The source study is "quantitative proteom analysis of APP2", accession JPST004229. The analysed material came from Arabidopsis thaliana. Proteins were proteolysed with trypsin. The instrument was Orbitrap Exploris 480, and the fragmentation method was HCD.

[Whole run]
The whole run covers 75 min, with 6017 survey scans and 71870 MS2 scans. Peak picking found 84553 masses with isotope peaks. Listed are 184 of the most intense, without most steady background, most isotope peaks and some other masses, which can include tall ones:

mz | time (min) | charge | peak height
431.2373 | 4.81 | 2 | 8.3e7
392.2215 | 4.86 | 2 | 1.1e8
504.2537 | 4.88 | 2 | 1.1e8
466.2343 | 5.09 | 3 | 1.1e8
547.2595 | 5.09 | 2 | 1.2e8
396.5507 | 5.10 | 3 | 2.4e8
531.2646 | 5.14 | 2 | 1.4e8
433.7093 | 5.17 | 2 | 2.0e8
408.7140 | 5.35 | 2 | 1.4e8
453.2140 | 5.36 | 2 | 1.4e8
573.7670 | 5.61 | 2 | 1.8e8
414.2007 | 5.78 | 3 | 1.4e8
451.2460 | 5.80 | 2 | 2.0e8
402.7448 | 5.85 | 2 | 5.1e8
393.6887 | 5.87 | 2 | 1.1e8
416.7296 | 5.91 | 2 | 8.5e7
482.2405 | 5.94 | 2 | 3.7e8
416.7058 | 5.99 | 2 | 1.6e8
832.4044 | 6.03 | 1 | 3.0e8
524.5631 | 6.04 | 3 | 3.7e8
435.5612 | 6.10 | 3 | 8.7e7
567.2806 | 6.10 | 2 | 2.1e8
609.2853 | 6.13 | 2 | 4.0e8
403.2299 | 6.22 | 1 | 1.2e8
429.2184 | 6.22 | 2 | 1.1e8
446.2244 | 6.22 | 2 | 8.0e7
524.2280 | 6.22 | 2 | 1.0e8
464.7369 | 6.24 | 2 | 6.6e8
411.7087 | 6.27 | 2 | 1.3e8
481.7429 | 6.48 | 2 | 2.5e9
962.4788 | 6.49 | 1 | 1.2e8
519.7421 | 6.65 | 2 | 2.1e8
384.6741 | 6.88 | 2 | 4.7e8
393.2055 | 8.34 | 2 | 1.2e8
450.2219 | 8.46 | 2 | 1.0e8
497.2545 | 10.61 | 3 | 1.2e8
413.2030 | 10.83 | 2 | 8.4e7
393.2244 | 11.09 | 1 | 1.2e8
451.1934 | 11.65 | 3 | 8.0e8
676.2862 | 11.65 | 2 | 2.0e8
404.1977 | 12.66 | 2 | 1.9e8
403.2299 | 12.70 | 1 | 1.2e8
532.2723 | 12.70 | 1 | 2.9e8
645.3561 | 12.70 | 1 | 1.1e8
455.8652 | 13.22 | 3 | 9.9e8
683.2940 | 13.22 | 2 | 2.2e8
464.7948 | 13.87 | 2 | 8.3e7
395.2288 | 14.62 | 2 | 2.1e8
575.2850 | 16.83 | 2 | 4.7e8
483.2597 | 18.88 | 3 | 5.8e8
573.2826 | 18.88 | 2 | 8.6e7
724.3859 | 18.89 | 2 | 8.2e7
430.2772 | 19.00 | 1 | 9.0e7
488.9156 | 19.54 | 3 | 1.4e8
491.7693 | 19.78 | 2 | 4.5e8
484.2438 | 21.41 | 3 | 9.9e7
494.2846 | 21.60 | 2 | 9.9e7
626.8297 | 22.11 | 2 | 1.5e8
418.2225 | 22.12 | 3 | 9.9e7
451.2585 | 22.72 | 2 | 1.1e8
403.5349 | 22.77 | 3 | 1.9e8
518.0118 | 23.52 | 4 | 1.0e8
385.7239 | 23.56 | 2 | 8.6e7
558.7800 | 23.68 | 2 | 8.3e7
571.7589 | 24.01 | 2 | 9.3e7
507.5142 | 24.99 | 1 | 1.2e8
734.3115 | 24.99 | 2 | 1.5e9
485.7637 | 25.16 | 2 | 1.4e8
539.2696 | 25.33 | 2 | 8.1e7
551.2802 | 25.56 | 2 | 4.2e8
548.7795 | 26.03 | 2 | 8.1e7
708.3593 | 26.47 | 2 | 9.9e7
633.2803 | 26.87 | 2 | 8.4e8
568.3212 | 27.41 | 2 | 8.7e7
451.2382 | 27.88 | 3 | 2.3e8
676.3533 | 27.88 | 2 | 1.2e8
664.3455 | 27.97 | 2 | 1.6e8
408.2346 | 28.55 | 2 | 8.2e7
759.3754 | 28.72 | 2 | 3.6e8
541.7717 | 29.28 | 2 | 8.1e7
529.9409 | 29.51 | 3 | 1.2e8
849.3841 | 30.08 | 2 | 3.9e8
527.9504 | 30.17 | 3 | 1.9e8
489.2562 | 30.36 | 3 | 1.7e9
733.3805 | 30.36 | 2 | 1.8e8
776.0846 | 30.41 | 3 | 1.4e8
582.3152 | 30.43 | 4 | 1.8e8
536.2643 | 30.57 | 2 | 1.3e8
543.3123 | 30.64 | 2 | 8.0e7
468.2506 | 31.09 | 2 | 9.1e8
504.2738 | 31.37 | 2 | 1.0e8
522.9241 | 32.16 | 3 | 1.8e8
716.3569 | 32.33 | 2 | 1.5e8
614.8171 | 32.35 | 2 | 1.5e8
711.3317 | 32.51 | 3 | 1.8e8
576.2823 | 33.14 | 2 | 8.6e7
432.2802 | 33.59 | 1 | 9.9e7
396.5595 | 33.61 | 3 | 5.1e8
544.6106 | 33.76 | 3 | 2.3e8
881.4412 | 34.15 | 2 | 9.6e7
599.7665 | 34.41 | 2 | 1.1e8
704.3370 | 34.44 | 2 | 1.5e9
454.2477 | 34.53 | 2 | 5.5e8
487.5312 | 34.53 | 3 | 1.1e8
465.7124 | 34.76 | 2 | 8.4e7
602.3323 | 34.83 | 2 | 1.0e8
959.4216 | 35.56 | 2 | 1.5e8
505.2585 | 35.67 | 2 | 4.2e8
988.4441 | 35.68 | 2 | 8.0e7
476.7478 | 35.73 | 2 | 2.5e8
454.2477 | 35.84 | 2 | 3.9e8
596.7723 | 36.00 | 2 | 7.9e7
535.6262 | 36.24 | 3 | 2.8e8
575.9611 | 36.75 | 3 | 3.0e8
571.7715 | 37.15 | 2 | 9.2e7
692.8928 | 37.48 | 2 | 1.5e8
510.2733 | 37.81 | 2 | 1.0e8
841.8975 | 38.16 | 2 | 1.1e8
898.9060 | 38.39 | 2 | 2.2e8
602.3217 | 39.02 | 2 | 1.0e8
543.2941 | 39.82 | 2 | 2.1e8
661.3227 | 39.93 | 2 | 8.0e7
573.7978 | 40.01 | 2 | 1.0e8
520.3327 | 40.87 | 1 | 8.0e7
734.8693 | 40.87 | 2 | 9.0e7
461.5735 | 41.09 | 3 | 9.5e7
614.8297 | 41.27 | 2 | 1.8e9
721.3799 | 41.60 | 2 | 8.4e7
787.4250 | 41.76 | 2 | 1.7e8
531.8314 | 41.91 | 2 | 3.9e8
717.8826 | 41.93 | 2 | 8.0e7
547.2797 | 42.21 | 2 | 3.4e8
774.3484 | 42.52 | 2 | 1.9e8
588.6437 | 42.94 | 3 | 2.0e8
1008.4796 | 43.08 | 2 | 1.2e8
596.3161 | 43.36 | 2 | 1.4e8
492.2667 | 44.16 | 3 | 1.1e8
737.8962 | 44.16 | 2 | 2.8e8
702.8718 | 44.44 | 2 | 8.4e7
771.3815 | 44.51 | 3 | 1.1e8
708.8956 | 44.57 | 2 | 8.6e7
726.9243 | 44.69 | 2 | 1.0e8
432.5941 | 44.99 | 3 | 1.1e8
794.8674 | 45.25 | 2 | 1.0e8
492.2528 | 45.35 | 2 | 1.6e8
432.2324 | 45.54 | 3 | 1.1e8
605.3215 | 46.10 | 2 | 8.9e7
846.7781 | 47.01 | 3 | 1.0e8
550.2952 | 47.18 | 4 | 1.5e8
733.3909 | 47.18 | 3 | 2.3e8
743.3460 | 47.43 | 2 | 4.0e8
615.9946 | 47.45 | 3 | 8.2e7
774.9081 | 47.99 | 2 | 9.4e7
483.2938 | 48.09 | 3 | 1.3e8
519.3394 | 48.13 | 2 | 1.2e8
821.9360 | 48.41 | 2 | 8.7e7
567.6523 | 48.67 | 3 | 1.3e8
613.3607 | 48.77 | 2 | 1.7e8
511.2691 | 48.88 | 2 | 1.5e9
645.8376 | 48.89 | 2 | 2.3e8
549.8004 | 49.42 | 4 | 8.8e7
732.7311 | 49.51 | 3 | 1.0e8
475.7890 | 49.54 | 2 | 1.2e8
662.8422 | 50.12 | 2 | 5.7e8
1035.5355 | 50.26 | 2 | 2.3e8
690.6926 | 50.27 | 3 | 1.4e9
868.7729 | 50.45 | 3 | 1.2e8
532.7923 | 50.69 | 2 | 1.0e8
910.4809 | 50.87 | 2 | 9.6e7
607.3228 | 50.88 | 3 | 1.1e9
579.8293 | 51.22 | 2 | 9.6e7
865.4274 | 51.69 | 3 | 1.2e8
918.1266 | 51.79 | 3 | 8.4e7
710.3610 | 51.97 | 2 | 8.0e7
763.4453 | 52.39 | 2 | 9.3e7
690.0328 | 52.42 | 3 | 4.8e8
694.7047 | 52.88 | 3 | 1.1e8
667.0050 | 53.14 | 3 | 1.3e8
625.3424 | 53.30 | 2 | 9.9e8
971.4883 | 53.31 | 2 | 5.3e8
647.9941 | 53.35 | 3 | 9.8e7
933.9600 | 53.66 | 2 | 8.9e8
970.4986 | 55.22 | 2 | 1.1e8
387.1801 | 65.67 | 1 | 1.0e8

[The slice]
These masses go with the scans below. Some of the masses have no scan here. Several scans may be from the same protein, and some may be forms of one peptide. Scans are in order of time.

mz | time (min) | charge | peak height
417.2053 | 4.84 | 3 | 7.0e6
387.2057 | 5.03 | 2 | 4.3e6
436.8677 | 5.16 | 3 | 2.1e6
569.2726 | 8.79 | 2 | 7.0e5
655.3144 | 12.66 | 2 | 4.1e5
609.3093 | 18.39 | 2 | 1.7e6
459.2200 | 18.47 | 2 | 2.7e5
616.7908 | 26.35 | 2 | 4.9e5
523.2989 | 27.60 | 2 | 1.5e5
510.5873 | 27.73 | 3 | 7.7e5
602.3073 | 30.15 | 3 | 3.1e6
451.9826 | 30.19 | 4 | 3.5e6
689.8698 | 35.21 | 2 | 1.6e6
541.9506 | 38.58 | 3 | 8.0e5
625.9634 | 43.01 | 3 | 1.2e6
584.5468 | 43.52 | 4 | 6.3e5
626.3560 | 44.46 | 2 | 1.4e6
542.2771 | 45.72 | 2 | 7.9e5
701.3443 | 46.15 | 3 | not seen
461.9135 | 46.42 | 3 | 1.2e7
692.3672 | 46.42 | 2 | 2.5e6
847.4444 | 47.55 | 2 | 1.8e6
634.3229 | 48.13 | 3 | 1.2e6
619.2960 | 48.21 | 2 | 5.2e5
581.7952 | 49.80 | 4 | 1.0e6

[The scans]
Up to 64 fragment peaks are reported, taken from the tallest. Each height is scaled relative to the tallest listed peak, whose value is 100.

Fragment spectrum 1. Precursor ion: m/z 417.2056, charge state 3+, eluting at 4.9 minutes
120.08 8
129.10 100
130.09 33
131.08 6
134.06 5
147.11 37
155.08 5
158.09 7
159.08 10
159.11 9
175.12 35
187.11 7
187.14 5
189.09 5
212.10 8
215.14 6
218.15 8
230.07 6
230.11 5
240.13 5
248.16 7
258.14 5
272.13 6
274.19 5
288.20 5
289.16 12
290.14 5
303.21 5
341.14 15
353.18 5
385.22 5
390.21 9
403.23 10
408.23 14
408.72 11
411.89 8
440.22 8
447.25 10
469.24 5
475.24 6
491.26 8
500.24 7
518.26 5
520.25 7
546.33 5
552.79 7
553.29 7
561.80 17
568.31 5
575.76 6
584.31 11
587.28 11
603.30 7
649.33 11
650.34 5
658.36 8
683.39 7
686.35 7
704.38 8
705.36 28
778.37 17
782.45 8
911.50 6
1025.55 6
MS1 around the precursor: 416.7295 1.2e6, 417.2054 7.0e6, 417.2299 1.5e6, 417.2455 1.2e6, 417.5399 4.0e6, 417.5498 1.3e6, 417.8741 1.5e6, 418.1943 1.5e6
Best match: VDEKEGTTTGGR
Est. probability: 0.99
Annotated peaks: y1-17 (158.09), y1 (175.12), a2 (187.11), y3-17 (272.13), y3 (289.16), y4 (390.21), y5 (491.26), y10(2+) (518.26), y11(2+) (575.76), y7 (649.33), y8 (778.37)
Likely interfering peptide: KPNEVVHTQAK, 3+, precursor 417.57. Ions: y1 (147.11), y2 (218.15), y4 (447.25), b4 (469.24), b5 (568.31), y5 (584.31), y6 (683.39), y7 (782.45), y8 (911.50)

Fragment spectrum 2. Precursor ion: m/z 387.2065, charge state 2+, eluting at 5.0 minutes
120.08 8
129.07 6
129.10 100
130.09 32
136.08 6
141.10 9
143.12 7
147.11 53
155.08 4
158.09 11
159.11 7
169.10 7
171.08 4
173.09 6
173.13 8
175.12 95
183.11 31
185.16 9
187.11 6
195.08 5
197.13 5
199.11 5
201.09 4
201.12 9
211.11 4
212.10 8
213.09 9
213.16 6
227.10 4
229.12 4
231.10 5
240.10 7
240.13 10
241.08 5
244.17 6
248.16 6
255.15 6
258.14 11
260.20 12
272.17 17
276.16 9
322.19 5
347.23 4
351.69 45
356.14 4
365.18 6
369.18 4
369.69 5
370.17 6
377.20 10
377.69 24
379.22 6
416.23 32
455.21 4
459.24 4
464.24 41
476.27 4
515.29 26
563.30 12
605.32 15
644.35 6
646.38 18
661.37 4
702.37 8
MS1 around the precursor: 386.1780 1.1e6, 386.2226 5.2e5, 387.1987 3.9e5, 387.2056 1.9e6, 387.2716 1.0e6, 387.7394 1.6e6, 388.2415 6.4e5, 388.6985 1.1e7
Best match: APEEVTK
Est. probability: 0.99
Annotated peaks: y1-18 (129.10), y1-17 (130.09), a2 (141.10), y1 (147.11), b2 (169.10), y2 (248.16), y3 (347.23), y6(2+) (351.69), int. PEE (356.14), y4-17 (459.24), y4 (476.27), y5 (605.32), y6 (702.37)

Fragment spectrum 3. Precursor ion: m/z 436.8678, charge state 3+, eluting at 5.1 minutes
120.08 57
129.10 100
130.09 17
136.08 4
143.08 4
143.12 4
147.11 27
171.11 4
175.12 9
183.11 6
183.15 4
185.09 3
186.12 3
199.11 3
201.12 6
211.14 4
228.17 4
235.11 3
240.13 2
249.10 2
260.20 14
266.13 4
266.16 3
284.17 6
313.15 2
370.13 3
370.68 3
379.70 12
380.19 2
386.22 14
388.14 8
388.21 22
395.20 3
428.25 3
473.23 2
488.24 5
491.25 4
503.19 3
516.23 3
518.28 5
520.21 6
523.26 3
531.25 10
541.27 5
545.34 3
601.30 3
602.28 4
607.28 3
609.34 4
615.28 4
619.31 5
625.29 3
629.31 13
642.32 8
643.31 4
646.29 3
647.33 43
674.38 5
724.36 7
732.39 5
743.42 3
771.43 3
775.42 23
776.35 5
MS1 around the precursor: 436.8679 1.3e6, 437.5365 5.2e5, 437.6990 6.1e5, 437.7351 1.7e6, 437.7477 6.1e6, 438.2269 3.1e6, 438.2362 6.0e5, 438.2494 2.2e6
Best match: KDM[Oxidation]EFTEQHK
Est. probability: 0.99
Annotated peaks: immonium F (120.08), y1-18 (129.10), y1-17 (130.09), y1 (147.11), y2-18 (266.16), y2 (284.17), y5-17(2+) (313.15), b4-17 (503.19), b4 (520.21), y4-18 (523.26), y4 (541.27), y5-17 (625.29), y5 (642.32)

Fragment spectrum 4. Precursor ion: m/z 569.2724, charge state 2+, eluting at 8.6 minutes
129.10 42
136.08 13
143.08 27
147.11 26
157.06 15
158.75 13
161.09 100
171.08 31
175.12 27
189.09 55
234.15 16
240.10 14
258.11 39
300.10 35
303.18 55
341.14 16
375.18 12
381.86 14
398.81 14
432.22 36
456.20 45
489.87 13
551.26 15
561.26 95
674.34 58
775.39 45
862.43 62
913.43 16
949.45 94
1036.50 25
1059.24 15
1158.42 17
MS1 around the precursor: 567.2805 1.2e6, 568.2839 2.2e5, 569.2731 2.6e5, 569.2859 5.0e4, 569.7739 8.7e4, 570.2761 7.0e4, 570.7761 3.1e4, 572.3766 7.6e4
Best match: TSSSTIEEQR
Est. probability: 0.99
Annotated peaks: a2 (161.09), b2-18 (171.08), y1 (175.12), b2 (189.09), b3-18 (258.11), y2 (303.18), y3 (432.22), y4 (561.26), y5 (674.34), y6 (775.39), y7 (862.43), y8 (949.45), y9 (1036.50)

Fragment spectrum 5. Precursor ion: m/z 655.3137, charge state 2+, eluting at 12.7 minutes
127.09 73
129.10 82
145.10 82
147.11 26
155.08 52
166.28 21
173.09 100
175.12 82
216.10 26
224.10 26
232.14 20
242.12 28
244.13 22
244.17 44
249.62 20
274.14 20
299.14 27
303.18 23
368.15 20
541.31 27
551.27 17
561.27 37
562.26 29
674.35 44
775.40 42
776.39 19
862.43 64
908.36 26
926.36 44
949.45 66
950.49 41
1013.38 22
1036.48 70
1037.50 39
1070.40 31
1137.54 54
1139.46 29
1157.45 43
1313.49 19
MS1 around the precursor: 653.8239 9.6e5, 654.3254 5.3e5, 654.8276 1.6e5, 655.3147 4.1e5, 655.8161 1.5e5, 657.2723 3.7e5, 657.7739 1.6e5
Against scan 4, this peptide measures about 172.08 Da heavier. Shared peaks include scan 4's y1, y2, y4, y5, y6, y7, y8 and y9.
Best match: TATSSSTIEEQR
Est. probability: 0.99
Annotated peaks: a2 (145.10), b2-18 (155.08), b2 (173.09), y1 (175.12), b3 (274.14), y2 (303.18), y4 (561.27), y5 (674.35), y6 (775.40), y7 (862.43), y8 (949.45), y9 (1036.48), y10 (1137.54)

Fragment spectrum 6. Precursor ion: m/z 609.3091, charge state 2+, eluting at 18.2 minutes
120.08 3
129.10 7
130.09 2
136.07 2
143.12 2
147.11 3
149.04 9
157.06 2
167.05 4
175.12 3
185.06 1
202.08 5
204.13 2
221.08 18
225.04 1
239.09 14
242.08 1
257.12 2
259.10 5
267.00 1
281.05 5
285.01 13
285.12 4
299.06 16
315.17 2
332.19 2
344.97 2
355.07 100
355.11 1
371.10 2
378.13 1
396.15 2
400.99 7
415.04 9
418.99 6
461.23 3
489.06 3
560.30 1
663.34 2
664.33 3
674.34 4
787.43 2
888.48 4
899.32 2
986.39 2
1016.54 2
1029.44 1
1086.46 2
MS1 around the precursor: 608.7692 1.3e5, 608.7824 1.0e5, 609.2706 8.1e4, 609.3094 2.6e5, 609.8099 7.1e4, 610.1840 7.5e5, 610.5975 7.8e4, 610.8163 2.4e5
Best match: SNGATLNVEQGK
Est. probability: 0.90
Annotated peaks: y1-18 (129.10), y1-17 (130.09), y1 (147.11), b2-17 (185.06), b2 (202.08), y2 (204.13), b3-17 (242.08), b3 (259.10), y3-17 (315.17), y3 (332.19), y4 (461.23), y5 (560.30), y6 (674.34), y7 (787.43), y8 (888.48), y10 (1016.54)

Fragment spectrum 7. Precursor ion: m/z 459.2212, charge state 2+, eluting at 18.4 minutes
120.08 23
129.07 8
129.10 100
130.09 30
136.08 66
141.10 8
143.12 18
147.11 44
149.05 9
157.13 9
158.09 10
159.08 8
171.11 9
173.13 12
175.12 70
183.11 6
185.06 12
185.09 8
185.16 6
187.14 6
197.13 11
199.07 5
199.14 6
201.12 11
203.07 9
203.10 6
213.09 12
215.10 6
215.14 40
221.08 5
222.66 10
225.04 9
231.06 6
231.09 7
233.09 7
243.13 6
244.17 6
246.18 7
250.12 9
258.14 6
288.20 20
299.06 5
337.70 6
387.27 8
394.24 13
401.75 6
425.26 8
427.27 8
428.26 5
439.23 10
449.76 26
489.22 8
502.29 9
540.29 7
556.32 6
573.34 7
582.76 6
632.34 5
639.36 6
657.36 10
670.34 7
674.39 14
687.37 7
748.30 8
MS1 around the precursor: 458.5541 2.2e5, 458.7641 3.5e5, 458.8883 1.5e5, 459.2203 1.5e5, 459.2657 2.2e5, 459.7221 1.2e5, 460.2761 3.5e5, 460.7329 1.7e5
Best match: DDNADVLR
Est. probability: 0.99
Annotated peaks: y1-17 (158.09), y1 (175.12), a2 (203.07), b2 (231.06), y2 (288.20), y3 (387.27), y4 (502.29), y5 (573.34), y6-17 (670.34), y6 (687.37)

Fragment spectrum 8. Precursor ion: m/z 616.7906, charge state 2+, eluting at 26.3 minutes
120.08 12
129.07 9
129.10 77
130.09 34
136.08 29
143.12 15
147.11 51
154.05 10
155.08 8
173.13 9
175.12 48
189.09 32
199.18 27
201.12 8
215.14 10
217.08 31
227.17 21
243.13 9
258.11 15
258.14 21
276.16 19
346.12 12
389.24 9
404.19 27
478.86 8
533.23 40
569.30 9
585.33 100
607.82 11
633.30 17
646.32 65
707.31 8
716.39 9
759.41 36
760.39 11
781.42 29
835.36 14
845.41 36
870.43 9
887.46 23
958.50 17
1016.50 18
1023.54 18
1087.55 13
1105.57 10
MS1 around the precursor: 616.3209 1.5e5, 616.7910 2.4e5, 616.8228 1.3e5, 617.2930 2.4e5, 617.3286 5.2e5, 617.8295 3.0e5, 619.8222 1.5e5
Best match: SEEQLLEGGDR
Est. probability: 0.99
Annotated peaks: y1 (175.12), a2 (189.09), b2 (217.08), b3 (346.12), y4 (404.19), y5 (533.23), y6 (646.32), y7 (759.41), y8-17 (870.43), y8 (887.46), y9 (1016.50)

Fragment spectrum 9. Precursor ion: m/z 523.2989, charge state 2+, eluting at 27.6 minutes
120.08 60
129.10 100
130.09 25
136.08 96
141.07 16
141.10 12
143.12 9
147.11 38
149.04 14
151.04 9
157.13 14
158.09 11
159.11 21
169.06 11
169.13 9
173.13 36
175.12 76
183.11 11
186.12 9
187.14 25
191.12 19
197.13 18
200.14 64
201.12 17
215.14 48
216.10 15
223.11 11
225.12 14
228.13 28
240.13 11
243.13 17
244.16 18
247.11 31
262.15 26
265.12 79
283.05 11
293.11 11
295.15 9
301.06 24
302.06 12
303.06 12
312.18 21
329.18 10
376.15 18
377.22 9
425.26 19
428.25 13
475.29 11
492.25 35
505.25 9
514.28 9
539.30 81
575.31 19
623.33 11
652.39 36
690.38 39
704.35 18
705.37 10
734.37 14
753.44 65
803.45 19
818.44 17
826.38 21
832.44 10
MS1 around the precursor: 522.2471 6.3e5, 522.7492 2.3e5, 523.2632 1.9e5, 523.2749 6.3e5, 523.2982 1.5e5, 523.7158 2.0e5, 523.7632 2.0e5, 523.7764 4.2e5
Best match: ELISQSQLK
Est. probability: 0.75
Not ruled out: other 0.25
Annotated peaks: y1-18 (129.10), y1-17 (130.09), y1 (147.11), a2 (215.14), b2-18 (225.12), b2 (243.13), y4 (475.29), y6 (690.38), y7 (803.45)

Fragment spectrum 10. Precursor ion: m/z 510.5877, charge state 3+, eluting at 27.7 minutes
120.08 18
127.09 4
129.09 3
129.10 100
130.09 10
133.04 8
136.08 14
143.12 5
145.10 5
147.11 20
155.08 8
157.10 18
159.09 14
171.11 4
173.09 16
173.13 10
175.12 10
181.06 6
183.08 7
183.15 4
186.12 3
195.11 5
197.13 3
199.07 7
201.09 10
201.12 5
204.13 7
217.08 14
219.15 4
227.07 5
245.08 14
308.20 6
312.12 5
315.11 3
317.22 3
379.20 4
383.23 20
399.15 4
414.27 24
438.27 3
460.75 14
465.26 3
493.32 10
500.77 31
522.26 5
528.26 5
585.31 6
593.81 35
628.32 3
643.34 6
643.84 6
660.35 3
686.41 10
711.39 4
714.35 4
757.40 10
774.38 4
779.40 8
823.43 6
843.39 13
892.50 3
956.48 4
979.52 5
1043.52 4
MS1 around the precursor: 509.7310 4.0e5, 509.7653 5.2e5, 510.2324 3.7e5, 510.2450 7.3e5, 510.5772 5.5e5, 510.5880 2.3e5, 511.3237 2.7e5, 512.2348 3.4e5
Best match: EDVWSRPGGGGGISR
Est. probability: 0.90
Annotated peaks: immonium W (159.09), y1 (175.12), a2 (217.08), b2-18 (227.07), b2 (245.08), y9(2+) (379.20), y11(2+) (500.77), y7-18 (585.31), y12(2+) (593.81), y13(2+) (643.34), y13(2+) 13C (643.84), y8 (660.35), y9 (757.40)

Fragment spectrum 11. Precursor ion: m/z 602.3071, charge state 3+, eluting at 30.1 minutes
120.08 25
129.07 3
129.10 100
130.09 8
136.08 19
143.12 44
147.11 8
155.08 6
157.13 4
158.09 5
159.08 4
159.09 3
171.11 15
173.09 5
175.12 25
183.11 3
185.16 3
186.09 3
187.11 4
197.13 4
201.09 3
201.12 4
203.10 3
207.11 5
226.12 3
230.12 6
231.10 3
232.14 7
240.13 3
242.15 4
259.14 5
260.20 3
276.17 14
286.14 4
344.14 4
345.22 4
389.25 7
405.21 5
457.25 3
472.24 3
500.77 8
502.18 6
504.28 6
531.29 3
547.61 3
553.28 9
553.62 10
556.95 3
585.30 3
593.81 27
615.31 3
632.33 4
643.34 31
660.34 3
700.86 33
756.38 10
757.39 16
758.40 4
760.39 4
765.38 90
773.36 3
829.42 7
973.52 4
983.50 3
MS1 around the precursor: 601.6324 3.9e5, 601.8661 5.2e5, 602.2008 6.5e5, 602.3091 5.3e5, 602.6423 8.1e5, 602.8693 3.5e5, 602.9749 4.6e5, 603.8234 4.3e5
Against scan 10, the neutral mass is about 275.16 Da heavier. Recurring here: scan 10's y1, y8, y11(2+), y12(2+) and y13(2+).
Best match: FKEDVWSRPGGGGGISR
Est. probability: 0.99
Annotated peaks: immonium F (120.08), int. GI-28 (143.12), int. PG (155.08), y1-17 (158.09), immonium W (159.09), int. GI (171.11), y1 (175.12), int. IS-18 (183.11), int. IS (201.12), b2-17 (259.14), b2 (276.17), int. EDV (344.14), b3 (405.21), y10(2+) (457.25), int. KEDV (472.24), y11(2+) (500.77), y16(3+) (553.28), y16(3+) 13C (553.62), y12(2+) (593.81), y13(2+) (643.34), y8 (660.34), y14(2+) (700.86), y15-18(2+) (756.38), y15(2+) (765.38), y16(2+) (829.42), y11-17 (983.50)

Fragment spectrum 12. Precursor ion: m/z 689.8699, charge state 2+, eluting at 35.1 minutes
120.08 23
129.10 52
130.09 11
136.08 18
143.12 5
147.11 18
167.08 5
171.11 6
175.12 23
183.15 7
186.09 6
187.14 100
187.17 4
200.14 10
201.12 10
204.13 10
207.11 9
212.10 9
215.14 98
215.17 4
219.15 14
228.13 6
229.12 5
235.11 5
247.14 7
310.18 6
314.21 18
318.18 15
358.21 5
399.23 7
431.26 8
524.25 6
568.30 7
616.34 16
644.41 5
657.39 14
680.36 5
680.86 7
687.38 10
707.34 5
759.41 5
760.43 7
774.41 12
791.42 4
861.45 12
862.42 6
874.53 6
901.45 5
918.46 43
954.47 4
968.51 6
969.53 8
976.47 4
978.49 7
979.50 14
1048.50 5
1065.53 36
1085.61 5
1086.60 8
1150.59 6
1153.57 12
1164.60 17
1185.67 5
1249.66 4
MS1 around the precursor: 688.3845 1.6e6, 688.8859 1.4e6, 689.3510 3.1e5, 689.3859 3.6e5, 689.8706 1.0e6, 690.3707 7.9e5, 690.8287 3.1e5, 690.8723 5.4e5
Best match: TIVFGSSAGQINGK
Est. probability: 0.99
Annotated peaks: immonium F (120.08), y1-18 (129.10), y1-17 (130.09), y1 (147.11), int. GQ (186.09), a2 (187.14), int. IN-28 (200.14), y2 (204.13), b2 (215.14), int. VF-28 (219.15), int. IN (228.13), int. VF (247.14), b3 (314.21), y3 (318.18), y4 (431.26), y6 (616.34), p-18(2+) (680.86), y7 (687.38), y8 (774.41), y9 (861.45), y10-17 (901.45), y10 (918.46), y11-17 (1048.50), y11 (1065.53), y12 (1164.60)

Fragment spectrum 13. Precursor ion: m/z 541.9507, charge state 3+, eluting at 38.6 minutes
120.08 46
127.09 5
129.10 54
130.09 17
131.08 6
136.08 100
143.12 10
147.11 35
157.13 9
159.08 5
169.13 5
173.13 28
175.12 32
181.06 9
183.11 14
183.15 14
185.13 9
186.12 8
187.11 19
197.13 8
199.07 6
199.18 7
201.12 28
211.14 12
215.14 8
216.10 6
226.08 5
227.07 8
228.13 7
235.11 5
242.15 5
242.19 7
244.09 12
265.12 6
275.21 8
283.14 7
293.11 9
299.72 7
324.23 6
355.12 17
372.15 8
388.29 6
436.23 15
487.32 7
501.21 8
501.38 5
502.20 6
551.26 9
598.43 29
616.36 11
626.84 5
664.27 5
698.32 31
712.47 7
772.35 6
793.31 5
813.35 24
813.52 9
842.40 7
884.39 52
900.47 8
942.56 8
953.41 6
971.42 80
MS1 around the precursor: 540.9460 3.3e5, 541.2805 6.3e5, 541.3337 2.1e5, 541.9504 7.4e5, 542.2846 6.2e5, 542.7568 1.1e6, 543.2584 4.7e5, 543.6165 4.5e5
Best match: QDQFYETNPLLKK
Est. probability: 0.99
Annotated peaks: immonium F (120.08), y1-18 (129.10), y1-17 (130.09), immonium Y (136.08), y1 (147.11), a2 (216.10), b2-18 (226.08), b2-17 (227.07), b2 (244.09), y2 (275.21), y5(2+) (299.72), int. PLL (324.23), b3-17 (355.12), b3 (372.15), y3 (388.29), b4-18 (501.21), y4 (501.38), b4-17 (502.20), y5 (598.43), y10(2+) (626.84), b5-18 (664.27), y6 (712.47), b6-18 (793.31), y7 (813.52), y8 (942.56)
Likely interfering peptide: ISADFDNFR, 2+, precursor 542.76. Ions: y1 (175.12), b2 (201.12), y3 (436.23), y4 (551.26), y5 (698.32), y6 (813.35), y7 (884.39), y8 (971.42)

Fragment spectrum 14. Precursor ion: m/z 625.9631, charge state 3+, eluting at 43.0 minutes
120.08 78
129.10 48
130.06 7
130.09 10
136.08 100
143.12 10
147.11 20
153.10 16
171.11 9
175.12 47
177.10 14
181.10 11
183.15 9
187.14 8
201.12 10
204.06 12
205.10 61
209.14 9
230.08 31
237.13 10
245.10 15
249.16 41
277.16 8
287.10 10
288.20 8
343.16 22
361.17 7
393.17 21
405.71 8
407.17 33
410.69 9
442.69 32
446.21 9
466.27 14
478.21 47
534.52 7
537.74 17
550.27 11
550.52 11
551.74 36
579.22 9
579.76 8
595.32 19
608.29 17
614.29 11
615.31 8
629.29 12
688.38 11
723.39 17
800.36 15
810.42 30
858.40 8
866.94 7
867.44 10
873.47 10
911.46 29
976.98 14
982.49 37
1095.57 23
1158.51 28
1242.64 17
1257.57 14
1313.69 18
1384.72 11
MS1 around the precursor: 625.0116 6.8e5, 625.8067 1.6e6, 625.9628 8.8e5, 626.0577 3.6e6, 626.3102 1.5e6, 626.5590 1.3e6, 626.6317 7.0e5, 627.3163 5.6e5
Best match: YIDNLVGDEKDFYER
Est. probability: 0.90
Annotated peaks: immonium F (120.08), immonium Y (136.08), y1 (175.12), a2 (249.16), b2 (277.16), int. IDN (343.16), y9(2+) (579.76), y4 (614.29), y10(2+) (629.29), y13(2+) (800.36), y9 (1158.51), y10 (1257.57)
Likely interfering peptide: FGVPM[Oxidation]GYGGPHAAFLATSQEYKR, 4+, precursor 625.81. Ions: b2 (205.10), y3 (466.27), y4 (595.32), y7 (911.46), y8 (982.49), y9 (1095.57), y10 (1242.64), y11 (1313.69), y12 (1384.72)

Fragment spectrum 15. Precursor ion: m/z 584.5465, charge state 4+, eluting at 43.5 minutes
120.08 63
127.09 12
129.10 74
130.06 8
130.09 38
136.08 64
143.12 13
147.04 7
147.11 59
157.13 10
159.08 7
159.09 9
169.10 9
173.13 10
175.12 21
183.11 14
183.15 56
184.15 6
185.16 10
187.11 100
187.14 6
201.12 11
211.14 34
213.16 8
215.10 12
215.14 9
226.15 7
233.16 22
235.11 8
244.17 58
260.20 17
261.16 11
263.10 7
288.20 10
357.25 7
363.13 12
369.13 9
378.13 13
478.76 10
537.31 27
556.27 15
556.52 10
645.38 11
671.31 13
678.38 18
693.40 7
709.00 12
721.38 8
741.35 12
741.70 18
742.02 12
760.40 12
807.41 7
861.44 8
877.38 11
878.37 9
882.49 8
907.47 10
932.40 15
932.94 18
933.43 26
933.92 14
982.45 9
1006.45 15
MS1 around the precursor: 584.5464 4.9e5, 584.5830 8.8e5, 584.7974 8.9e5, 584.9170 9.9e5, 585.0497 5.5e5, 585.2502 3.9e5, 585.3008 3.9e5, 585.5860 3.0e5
Best match: not identified

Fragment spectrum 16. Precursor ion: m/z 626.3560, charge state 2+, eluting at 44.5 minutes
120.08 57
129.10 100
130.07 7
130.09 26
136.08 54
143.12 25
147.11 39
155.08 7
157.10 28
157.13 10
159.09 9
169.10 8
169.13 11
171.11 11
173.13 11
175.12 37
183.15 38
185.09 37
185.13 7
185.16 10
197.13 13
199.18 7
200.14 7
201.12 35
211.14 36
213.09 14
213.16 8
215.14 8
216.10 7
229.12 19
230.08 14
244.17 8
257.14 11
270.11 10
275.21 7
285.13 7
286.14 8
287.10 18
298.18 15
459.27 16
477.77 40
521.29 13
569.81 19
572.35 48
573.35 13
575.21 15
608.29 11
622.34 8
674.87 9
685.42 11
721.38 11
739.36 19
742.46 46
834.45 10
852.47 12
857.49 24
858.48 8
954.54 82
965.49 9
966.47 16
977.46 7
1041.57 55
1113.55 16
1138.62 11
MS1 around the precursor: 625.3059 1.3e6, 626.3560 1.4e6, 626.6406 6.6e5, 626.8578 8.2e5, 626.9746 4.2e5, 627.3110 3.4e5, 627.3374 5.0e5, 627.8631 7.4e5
Best match: LPSPDGILINGR
Est. probability: 0.99
Annotated peaks: y1 (175.12), a2 (183.15), b2 (211.14), int. PDG (270.11), int. DGI (286.14), b3 (298.18), y4 (459.27), y9(2+) (477.77), y10(2+) (521.29), y11(2+) (569.81), y5 (572.35), y7 (742.46), y8 (857.49), y9 (954.54), y10 (1041.57), y11 (1138.62)

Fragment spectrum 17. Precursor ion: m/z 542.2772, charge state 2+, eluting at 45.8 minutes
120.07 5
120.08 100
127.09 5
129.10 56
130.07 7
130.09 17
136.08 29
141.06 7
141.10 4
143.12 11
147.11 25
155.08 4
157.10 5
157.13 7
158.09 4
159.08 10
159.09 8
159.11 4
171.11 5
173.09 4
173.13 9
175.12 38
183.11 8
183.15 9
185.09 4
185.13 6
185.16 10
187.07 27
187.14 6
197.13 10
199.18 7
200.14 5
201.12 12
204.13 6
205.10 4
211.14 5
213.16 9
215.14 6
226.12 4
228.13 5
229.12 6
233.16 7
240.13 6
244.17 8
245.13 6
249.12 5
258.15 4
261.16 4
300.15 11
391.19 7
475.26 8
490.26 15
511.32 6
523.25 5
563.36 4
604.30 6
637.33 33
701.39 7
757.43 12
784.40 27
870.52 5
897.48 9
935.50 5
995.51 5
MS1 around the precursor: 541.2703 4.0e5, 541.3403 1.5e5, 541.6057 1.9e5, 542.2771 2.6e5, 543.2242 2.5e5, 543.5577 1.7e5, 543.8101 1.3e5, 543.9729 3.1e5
Best match: GELFFVTDR
Est. probability: 0.99
Annotated peaks: immonium F (120.08), y1-17 (158.09), a2 (159.08), y1 (175.12), b2 (187.07), b3 (300.15), y3 (391.19), y4 (490.26), y5 (637.33), y6 (784.40), y7 (897.48)

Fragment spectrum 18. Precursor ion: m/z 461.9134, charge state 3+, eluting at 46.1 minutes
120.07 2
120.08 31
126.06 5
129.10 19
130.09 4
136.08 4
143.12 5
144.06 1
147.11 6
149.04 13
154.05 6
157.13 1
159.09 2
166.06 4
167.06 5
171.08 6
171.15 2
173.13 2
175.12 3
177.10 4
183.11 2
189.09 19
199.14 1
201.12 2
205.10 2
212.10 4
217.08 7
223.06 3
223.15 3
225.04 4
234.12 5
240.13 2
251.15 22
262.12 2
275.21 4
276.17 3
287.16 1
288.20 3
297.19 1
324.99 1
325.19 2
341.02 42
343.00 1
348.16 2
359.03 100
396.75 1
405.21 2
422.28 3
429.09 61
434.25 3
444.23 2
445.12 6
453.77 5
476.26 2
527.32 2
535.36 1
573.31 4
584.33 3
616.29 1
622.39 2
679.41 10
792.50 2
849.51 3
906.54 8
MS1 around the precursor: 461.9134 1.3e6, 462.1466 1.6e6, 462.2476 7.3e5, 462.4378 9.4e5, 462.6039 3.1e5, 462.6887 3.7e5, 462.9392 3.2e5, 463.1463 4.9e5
Best match: SEGGFGGLGSLFKK
Est. probability: 0.99
Annotated peaks: immonium F (120.08), y1-18 (129.10), y1-17 (130.09), y1 (147.11), a2 (189.09), b2 (217.08), int. GGF (262.12), y2 (275.21), y7(2+) (396.75), int. GSLF (405.21), y3 (422.28), y9(2+) (453.77), y10(2+) (527.32), y4 (535.36), y12(2+) (584.33), y5 (622.39), y6 (679.41), y7 (792.50), y8 (849.51), y9 (906.54)

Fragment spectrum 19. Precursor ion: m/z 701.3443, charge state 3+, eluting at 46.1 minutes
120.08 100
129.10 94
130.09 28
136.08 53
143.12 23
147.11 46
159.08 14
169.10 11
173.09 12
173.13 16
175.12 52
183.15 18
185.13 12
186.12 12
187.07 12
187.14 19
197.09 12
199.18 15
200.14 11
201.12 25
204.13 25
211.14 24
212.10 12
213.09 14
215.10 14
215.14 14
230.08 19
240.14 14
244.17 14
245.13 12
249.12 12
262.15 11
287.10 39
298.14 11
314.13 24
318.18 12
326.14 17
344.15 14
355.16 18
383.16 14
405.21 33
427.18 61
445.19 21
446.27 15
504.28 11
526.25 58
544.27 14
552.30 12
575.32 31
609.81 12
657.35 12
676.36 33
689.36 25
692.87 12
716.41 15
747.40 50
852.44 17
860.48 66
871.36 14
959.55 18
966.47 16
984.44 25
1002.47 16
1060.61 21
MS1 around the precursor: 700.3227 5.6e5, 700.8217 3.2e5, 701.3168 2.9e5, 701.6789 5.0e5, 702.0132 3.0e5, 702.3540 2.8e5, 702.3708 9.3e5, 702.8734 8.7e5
Best match: EKEPFFLSGTNYNEALSR
Est. probability: 0.90
Annotated peaks: immonium F (120.08), immonium Y (136.08), y1 (175.12), b2-18 (240.14), y2 (262.15), y4 (446.27), y5 (575.32), y6 (689.36), y8 (966.47)

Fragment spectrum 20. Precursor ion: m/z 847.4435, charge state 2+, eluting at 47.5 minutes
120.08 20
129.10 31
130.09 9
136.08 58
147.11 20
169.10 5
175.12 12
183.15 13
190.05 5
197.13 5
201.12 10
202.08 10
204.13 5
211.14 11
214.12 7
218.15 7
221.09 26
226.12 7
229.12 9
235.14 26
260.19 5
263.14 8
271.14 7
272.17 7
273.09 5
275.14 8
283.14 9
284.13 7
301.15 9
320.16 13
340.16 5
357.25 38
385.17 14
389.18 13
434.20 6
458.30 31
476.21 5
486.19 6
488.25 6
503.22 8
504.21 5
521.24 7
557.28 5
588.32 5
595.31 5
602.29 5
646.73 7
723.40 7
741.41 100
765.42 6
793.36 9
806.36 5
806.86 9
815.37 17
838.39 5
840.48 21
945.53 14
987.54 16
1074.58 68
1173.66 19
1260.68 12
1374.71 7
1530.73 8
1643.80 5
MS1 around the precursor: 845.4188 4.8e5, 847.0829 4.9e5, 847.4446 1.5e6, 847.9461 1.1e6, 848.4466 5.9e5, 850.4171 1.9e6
Best match: YGVNSVSFVPADTPLK
Est. probability: 0.99
Annotated peaks: immonium F (120.08), y1-18 (129.10), y1-17 (130.09), immonium Y (136.08), y1 (147.11), int. PA (169.10), int. PL-28 (183.15), int. VP (197.13), int. NS (202.08), int. PL (211.14), int. VN (214.12), b2 (221.09), y2 (260.19), int. GVN (271.14), int. VNS-18 (283.14), int. PAD (284.13), int. VNS (301.15), b3 (320.16), y3 (357.25), int. PADT (385.17), b4 (434.20), y4 (458.30), b5-18 (503.22), b5-17 (504.21), b5 (521.24), int. PADTPL (595.31), b6-18 (602.29), y7-18 (723.40), y7 (741.41), y8 (840.48), y9 (987.54), y10 (1074.58), y11 (1173.66), y12 (1260.68), y13 (1374.71), b15-17 (1530.73)

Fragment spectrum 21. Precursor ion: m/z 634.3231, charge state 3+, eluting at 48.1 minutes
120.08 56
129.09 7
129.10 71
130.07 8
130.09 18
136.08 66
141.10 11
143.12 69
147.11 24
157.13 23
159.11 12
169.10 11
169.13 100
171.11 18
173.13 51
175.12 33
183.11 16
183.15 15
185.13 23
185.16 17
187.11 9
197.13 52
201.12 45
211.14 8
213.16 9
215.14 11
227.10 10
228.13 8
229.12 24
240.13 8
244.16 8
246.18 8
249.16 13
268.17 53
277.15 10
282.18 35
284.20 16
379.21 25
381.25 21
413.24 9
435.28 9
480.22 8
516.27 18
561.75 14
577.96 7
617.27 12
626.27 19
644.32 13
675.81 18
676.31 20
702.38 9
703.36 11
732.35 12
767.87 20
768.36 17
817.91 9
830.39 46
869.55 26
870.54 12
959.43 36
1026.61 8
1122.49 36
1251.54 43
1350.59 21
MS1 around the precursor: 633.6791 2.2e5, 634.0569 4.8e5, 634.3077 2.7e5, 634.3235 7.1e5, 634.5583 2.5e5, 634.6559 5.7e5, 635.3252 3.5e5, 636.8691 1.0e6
Best match: GLPVALVEYEGEQHGFR
Est. probability: 0.99
Annotated peaks: immonium F (120.08), immonium Y (136.08), a2 (143.12), int. AL-28 (157.13), int. PV-28 (169.13), b2 (171.11), y1 (175.12), int. LP-28 (183.15), int. AL (185.13), int. LV-28 (185.16), int. PV (197.13), int. VE-28 (201.12), int. LP (211.14), int. LV (213.16), int. VE (229.12), b3 (268.17), int. VAL (284.20), y3 (379.21), int. LPVA (381.25), int. ALVE (413.24), y8(2+) (480.22), y4 (516.27), y9(2+) (561.75), y10-18(2+) (617.27), y10(2+) (626.27), y5 (644.32), y11(2+) (675.81), y11(2+) 13C (676.31), y12(2+) (732.35), y13(2+) (767.87), y7 (830.39), y8 (959.43), y9 (1122.49), y10 (1251.54), y11 (1350.59)

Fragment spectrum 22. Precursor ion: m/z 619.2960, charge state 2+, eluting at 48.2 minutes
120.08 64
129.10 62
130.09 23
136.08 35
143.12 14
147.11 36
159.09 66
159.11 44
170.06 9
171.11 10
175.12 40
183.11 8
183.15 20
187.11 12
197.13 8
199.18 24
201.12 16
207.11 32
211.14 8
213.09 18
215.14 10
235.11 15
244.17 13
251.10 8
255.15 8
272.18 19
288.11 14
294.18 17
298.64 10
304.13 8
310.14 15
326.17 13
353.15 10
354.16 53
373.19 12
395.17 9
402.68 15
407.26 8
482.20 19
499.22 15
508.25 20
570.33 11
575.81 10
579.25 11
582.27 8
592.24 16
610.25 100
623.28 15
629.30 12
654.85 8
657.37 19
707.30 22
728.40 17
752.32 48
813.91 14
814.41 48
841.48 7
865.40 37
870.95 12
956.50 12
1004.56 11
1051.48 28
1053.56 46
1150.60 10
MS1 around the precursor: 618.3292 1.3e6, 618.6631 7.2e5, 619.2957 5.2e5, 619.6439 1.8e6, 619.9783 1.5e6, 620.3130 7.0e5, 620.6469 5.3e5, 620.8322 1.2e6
Best match: SVWLEDAFDR
Est. probability: 0.99
Annotated peaks: immonium F (120.08), immonium W (159.09), a2 (159.11), y1 (175.12), b2 (187.11), b3 (373.19), y4 (508.25), y5 (623.28), y6 (752.32), y7 (865.40), y8 (1051.48)
Likely interfering peptide: GSAHEQPPPDLASYLFK, 3+, precursor 619.64. Ions: y1 (147.11), y2 (294.18), b4 (353.15), y3 (407.26), b5 (482.20), y4 (570.33), b6 (610.25), y6 (728.40), y7 (841.48), y9 (1053.56)

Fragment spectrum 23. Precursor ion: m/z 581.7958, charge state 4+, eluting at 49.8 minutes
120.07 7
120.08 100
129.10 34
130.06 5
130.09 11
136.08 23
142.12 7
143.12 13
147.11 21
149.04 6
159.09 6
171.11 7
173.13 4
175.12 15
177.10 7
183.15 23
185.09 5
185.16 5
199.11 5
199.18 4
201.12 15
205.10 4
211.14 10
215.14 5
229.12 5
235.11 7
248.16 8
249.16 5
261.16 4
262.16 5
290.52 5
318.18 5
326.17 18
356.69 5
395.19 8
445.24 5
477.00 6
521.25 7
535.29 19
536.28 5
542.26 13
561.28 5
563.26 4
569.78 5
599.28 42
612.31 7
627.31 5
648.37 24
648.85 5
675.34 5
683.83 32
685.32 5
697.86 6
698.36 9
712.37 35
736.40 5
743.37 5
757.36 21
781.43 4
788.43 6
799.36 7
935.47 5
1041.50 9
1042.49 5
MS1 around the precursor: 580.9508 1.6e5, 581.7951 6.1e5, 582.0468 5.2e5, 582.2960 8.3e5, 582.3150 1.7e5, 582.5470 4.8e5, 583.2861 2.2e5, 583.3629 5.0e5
Best match: GGSGGPKEEKNPIDFVLGFM[Oxidation]TK
Est. probability: 0.99
Annotated peaks: immonium F (120.08), y1-18 (129.10), y1-17 (130.09), int. LG-28 (143.12), y1 (147.11), int. LG (171.11), int. GF-28 (177.10), int. PI-28 (183.15), int. ID-28 (201.12), int. GF (205.10), int. PI (211.14), int. ID (229.12), y2 (248.16), int. LGF (318.18), int. PID (326.17), y6(2+) (356.69), y3 (395.19), b11(2+) (521.25), y5-64 (535.29), y4 (542.26), b12(2+) (569.78), y5 (599.28), y6-64 (648.37), b14(2+) (683.83), y6 (712.37), b15(2+) (757.36), b9 (799.36), b11 (1041.50)

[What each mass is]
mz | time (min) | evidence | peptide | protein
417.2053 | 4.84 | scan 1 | VDEKEGTTTGGR | F13I12.120
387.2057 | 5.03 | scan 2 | APEEVTK | ADK2
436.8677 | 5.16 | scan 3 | KDM[Oxidation]EFTEQHK | CPX1
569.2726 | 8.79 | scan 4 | TSSSTIEEQR | GWD3
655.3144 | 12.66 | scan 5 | TATSSSTIEEQR | GWD3
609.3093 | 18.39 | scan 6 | SNGATLNVEQGK | SKS6 (A0A178W7S3)
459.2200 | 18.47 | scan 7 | DDNADVLR | ADK2
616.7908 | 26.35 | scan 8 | SEEQLLEGGDR | SPP
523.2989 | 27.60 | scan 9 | ELISQSQLK (uncertain) | SPP, if the peptide is right
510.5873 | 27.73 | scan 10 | EDVWSRPGGGGGISR | CPX1 (or a close relative)
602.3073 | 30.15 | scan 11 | FKEDVWSRPGGGGGISR | CPX1 (or a close relative)
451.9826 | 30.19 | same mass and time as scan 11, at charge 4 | FKEDVWSRPGGGGGISR | CPX1 (or a close relative)
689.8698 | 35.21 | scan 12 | TIVFGSSAGQINGK | SKS6 (A0A178W7S3)
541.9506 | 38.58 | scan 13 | QDQFYETNPLLKK | F13I12.120
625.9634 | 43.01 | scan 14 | YIDNLVGDEKDFYER | MAB16.20
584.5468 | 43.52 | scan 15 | unlabelled | -
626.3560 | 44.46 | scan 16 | LPSPDGILINGR | SKS6 (A0A178W7S3)
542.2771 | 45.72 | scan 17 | GELFFVTDR | MAB16.20
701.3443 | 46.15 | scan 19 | EKEPFFLSGTNYNEALSR | FTSHI5
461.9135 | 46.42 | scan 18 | SEGGFGGLGSLFKK | F13I12.120
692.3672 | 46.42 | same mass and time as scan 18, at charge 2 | SEGGFGGLGSLFKK | F13I12.120
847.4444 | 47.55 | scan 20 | YGVNSVSFVPADTPLK | SKS6 (A0A178W7S3)
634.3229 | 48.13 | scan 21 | GLPVALVEYEGEQHGFR | MAB16.20
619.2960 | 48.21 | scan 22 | SVWLEDAFDR | SPP
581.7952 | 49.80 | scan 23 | GGSGGPKEEKNPIDFVLGFM[Oxidation]TK | F13I12.120

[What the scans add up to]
- Scans 1, 13, 18 and 23: 4 peptides of Thylakoid soluble phosphoprotein (F13I12.120, Q9SD66). These scans cover residues 23-69 and 87-100 of its 100 residues.
- Scans 2 and 7: 2 peptides of Adenylate kinase 3 (ADK2, Q9FK35). These scans cover residues 196-203 and 234-240 of its 248 residues.
- Scans 3, 10 and 11: 3 peptides of Coproporphyrinogen-III oxidase 1, chloroplastic (CPX1, Q9LR75). These scans cover residues 108-124 and 307-316 of its 386 residues. 2 of the peptides could also come from a close relative.
- Scans 4 and 5: 2 peptides of Phosphoglucan, water dikinase, chloroplastic (GWD3, Q6ZY51). These scans cover residues 53-64 of its 1196 residues.
- Scans 6, 12, 16 and 20: 4 peptides of SKS6 (AXX17_At1g38570, A0A178W7S3). These scans cover residues 187-210, 350-363 and 366-381 of its 542 residues.
- Scans 8 and 22: 2 peptides of Stromal processing peptidase, chloroplastic (SPP, Q9FIH8). These scans cover residues 874-883 and 1047-1057 of its 1265 residues. Scan 9 may belong here too.
- Scans 14, 17 and 21: 3 peptides of Alpha/beta-Hydrolases superfamily protein (MAB16.20, F4K2Y3). These scans cover residues 309-317, 621-635 and 675-691 of its 730 residues.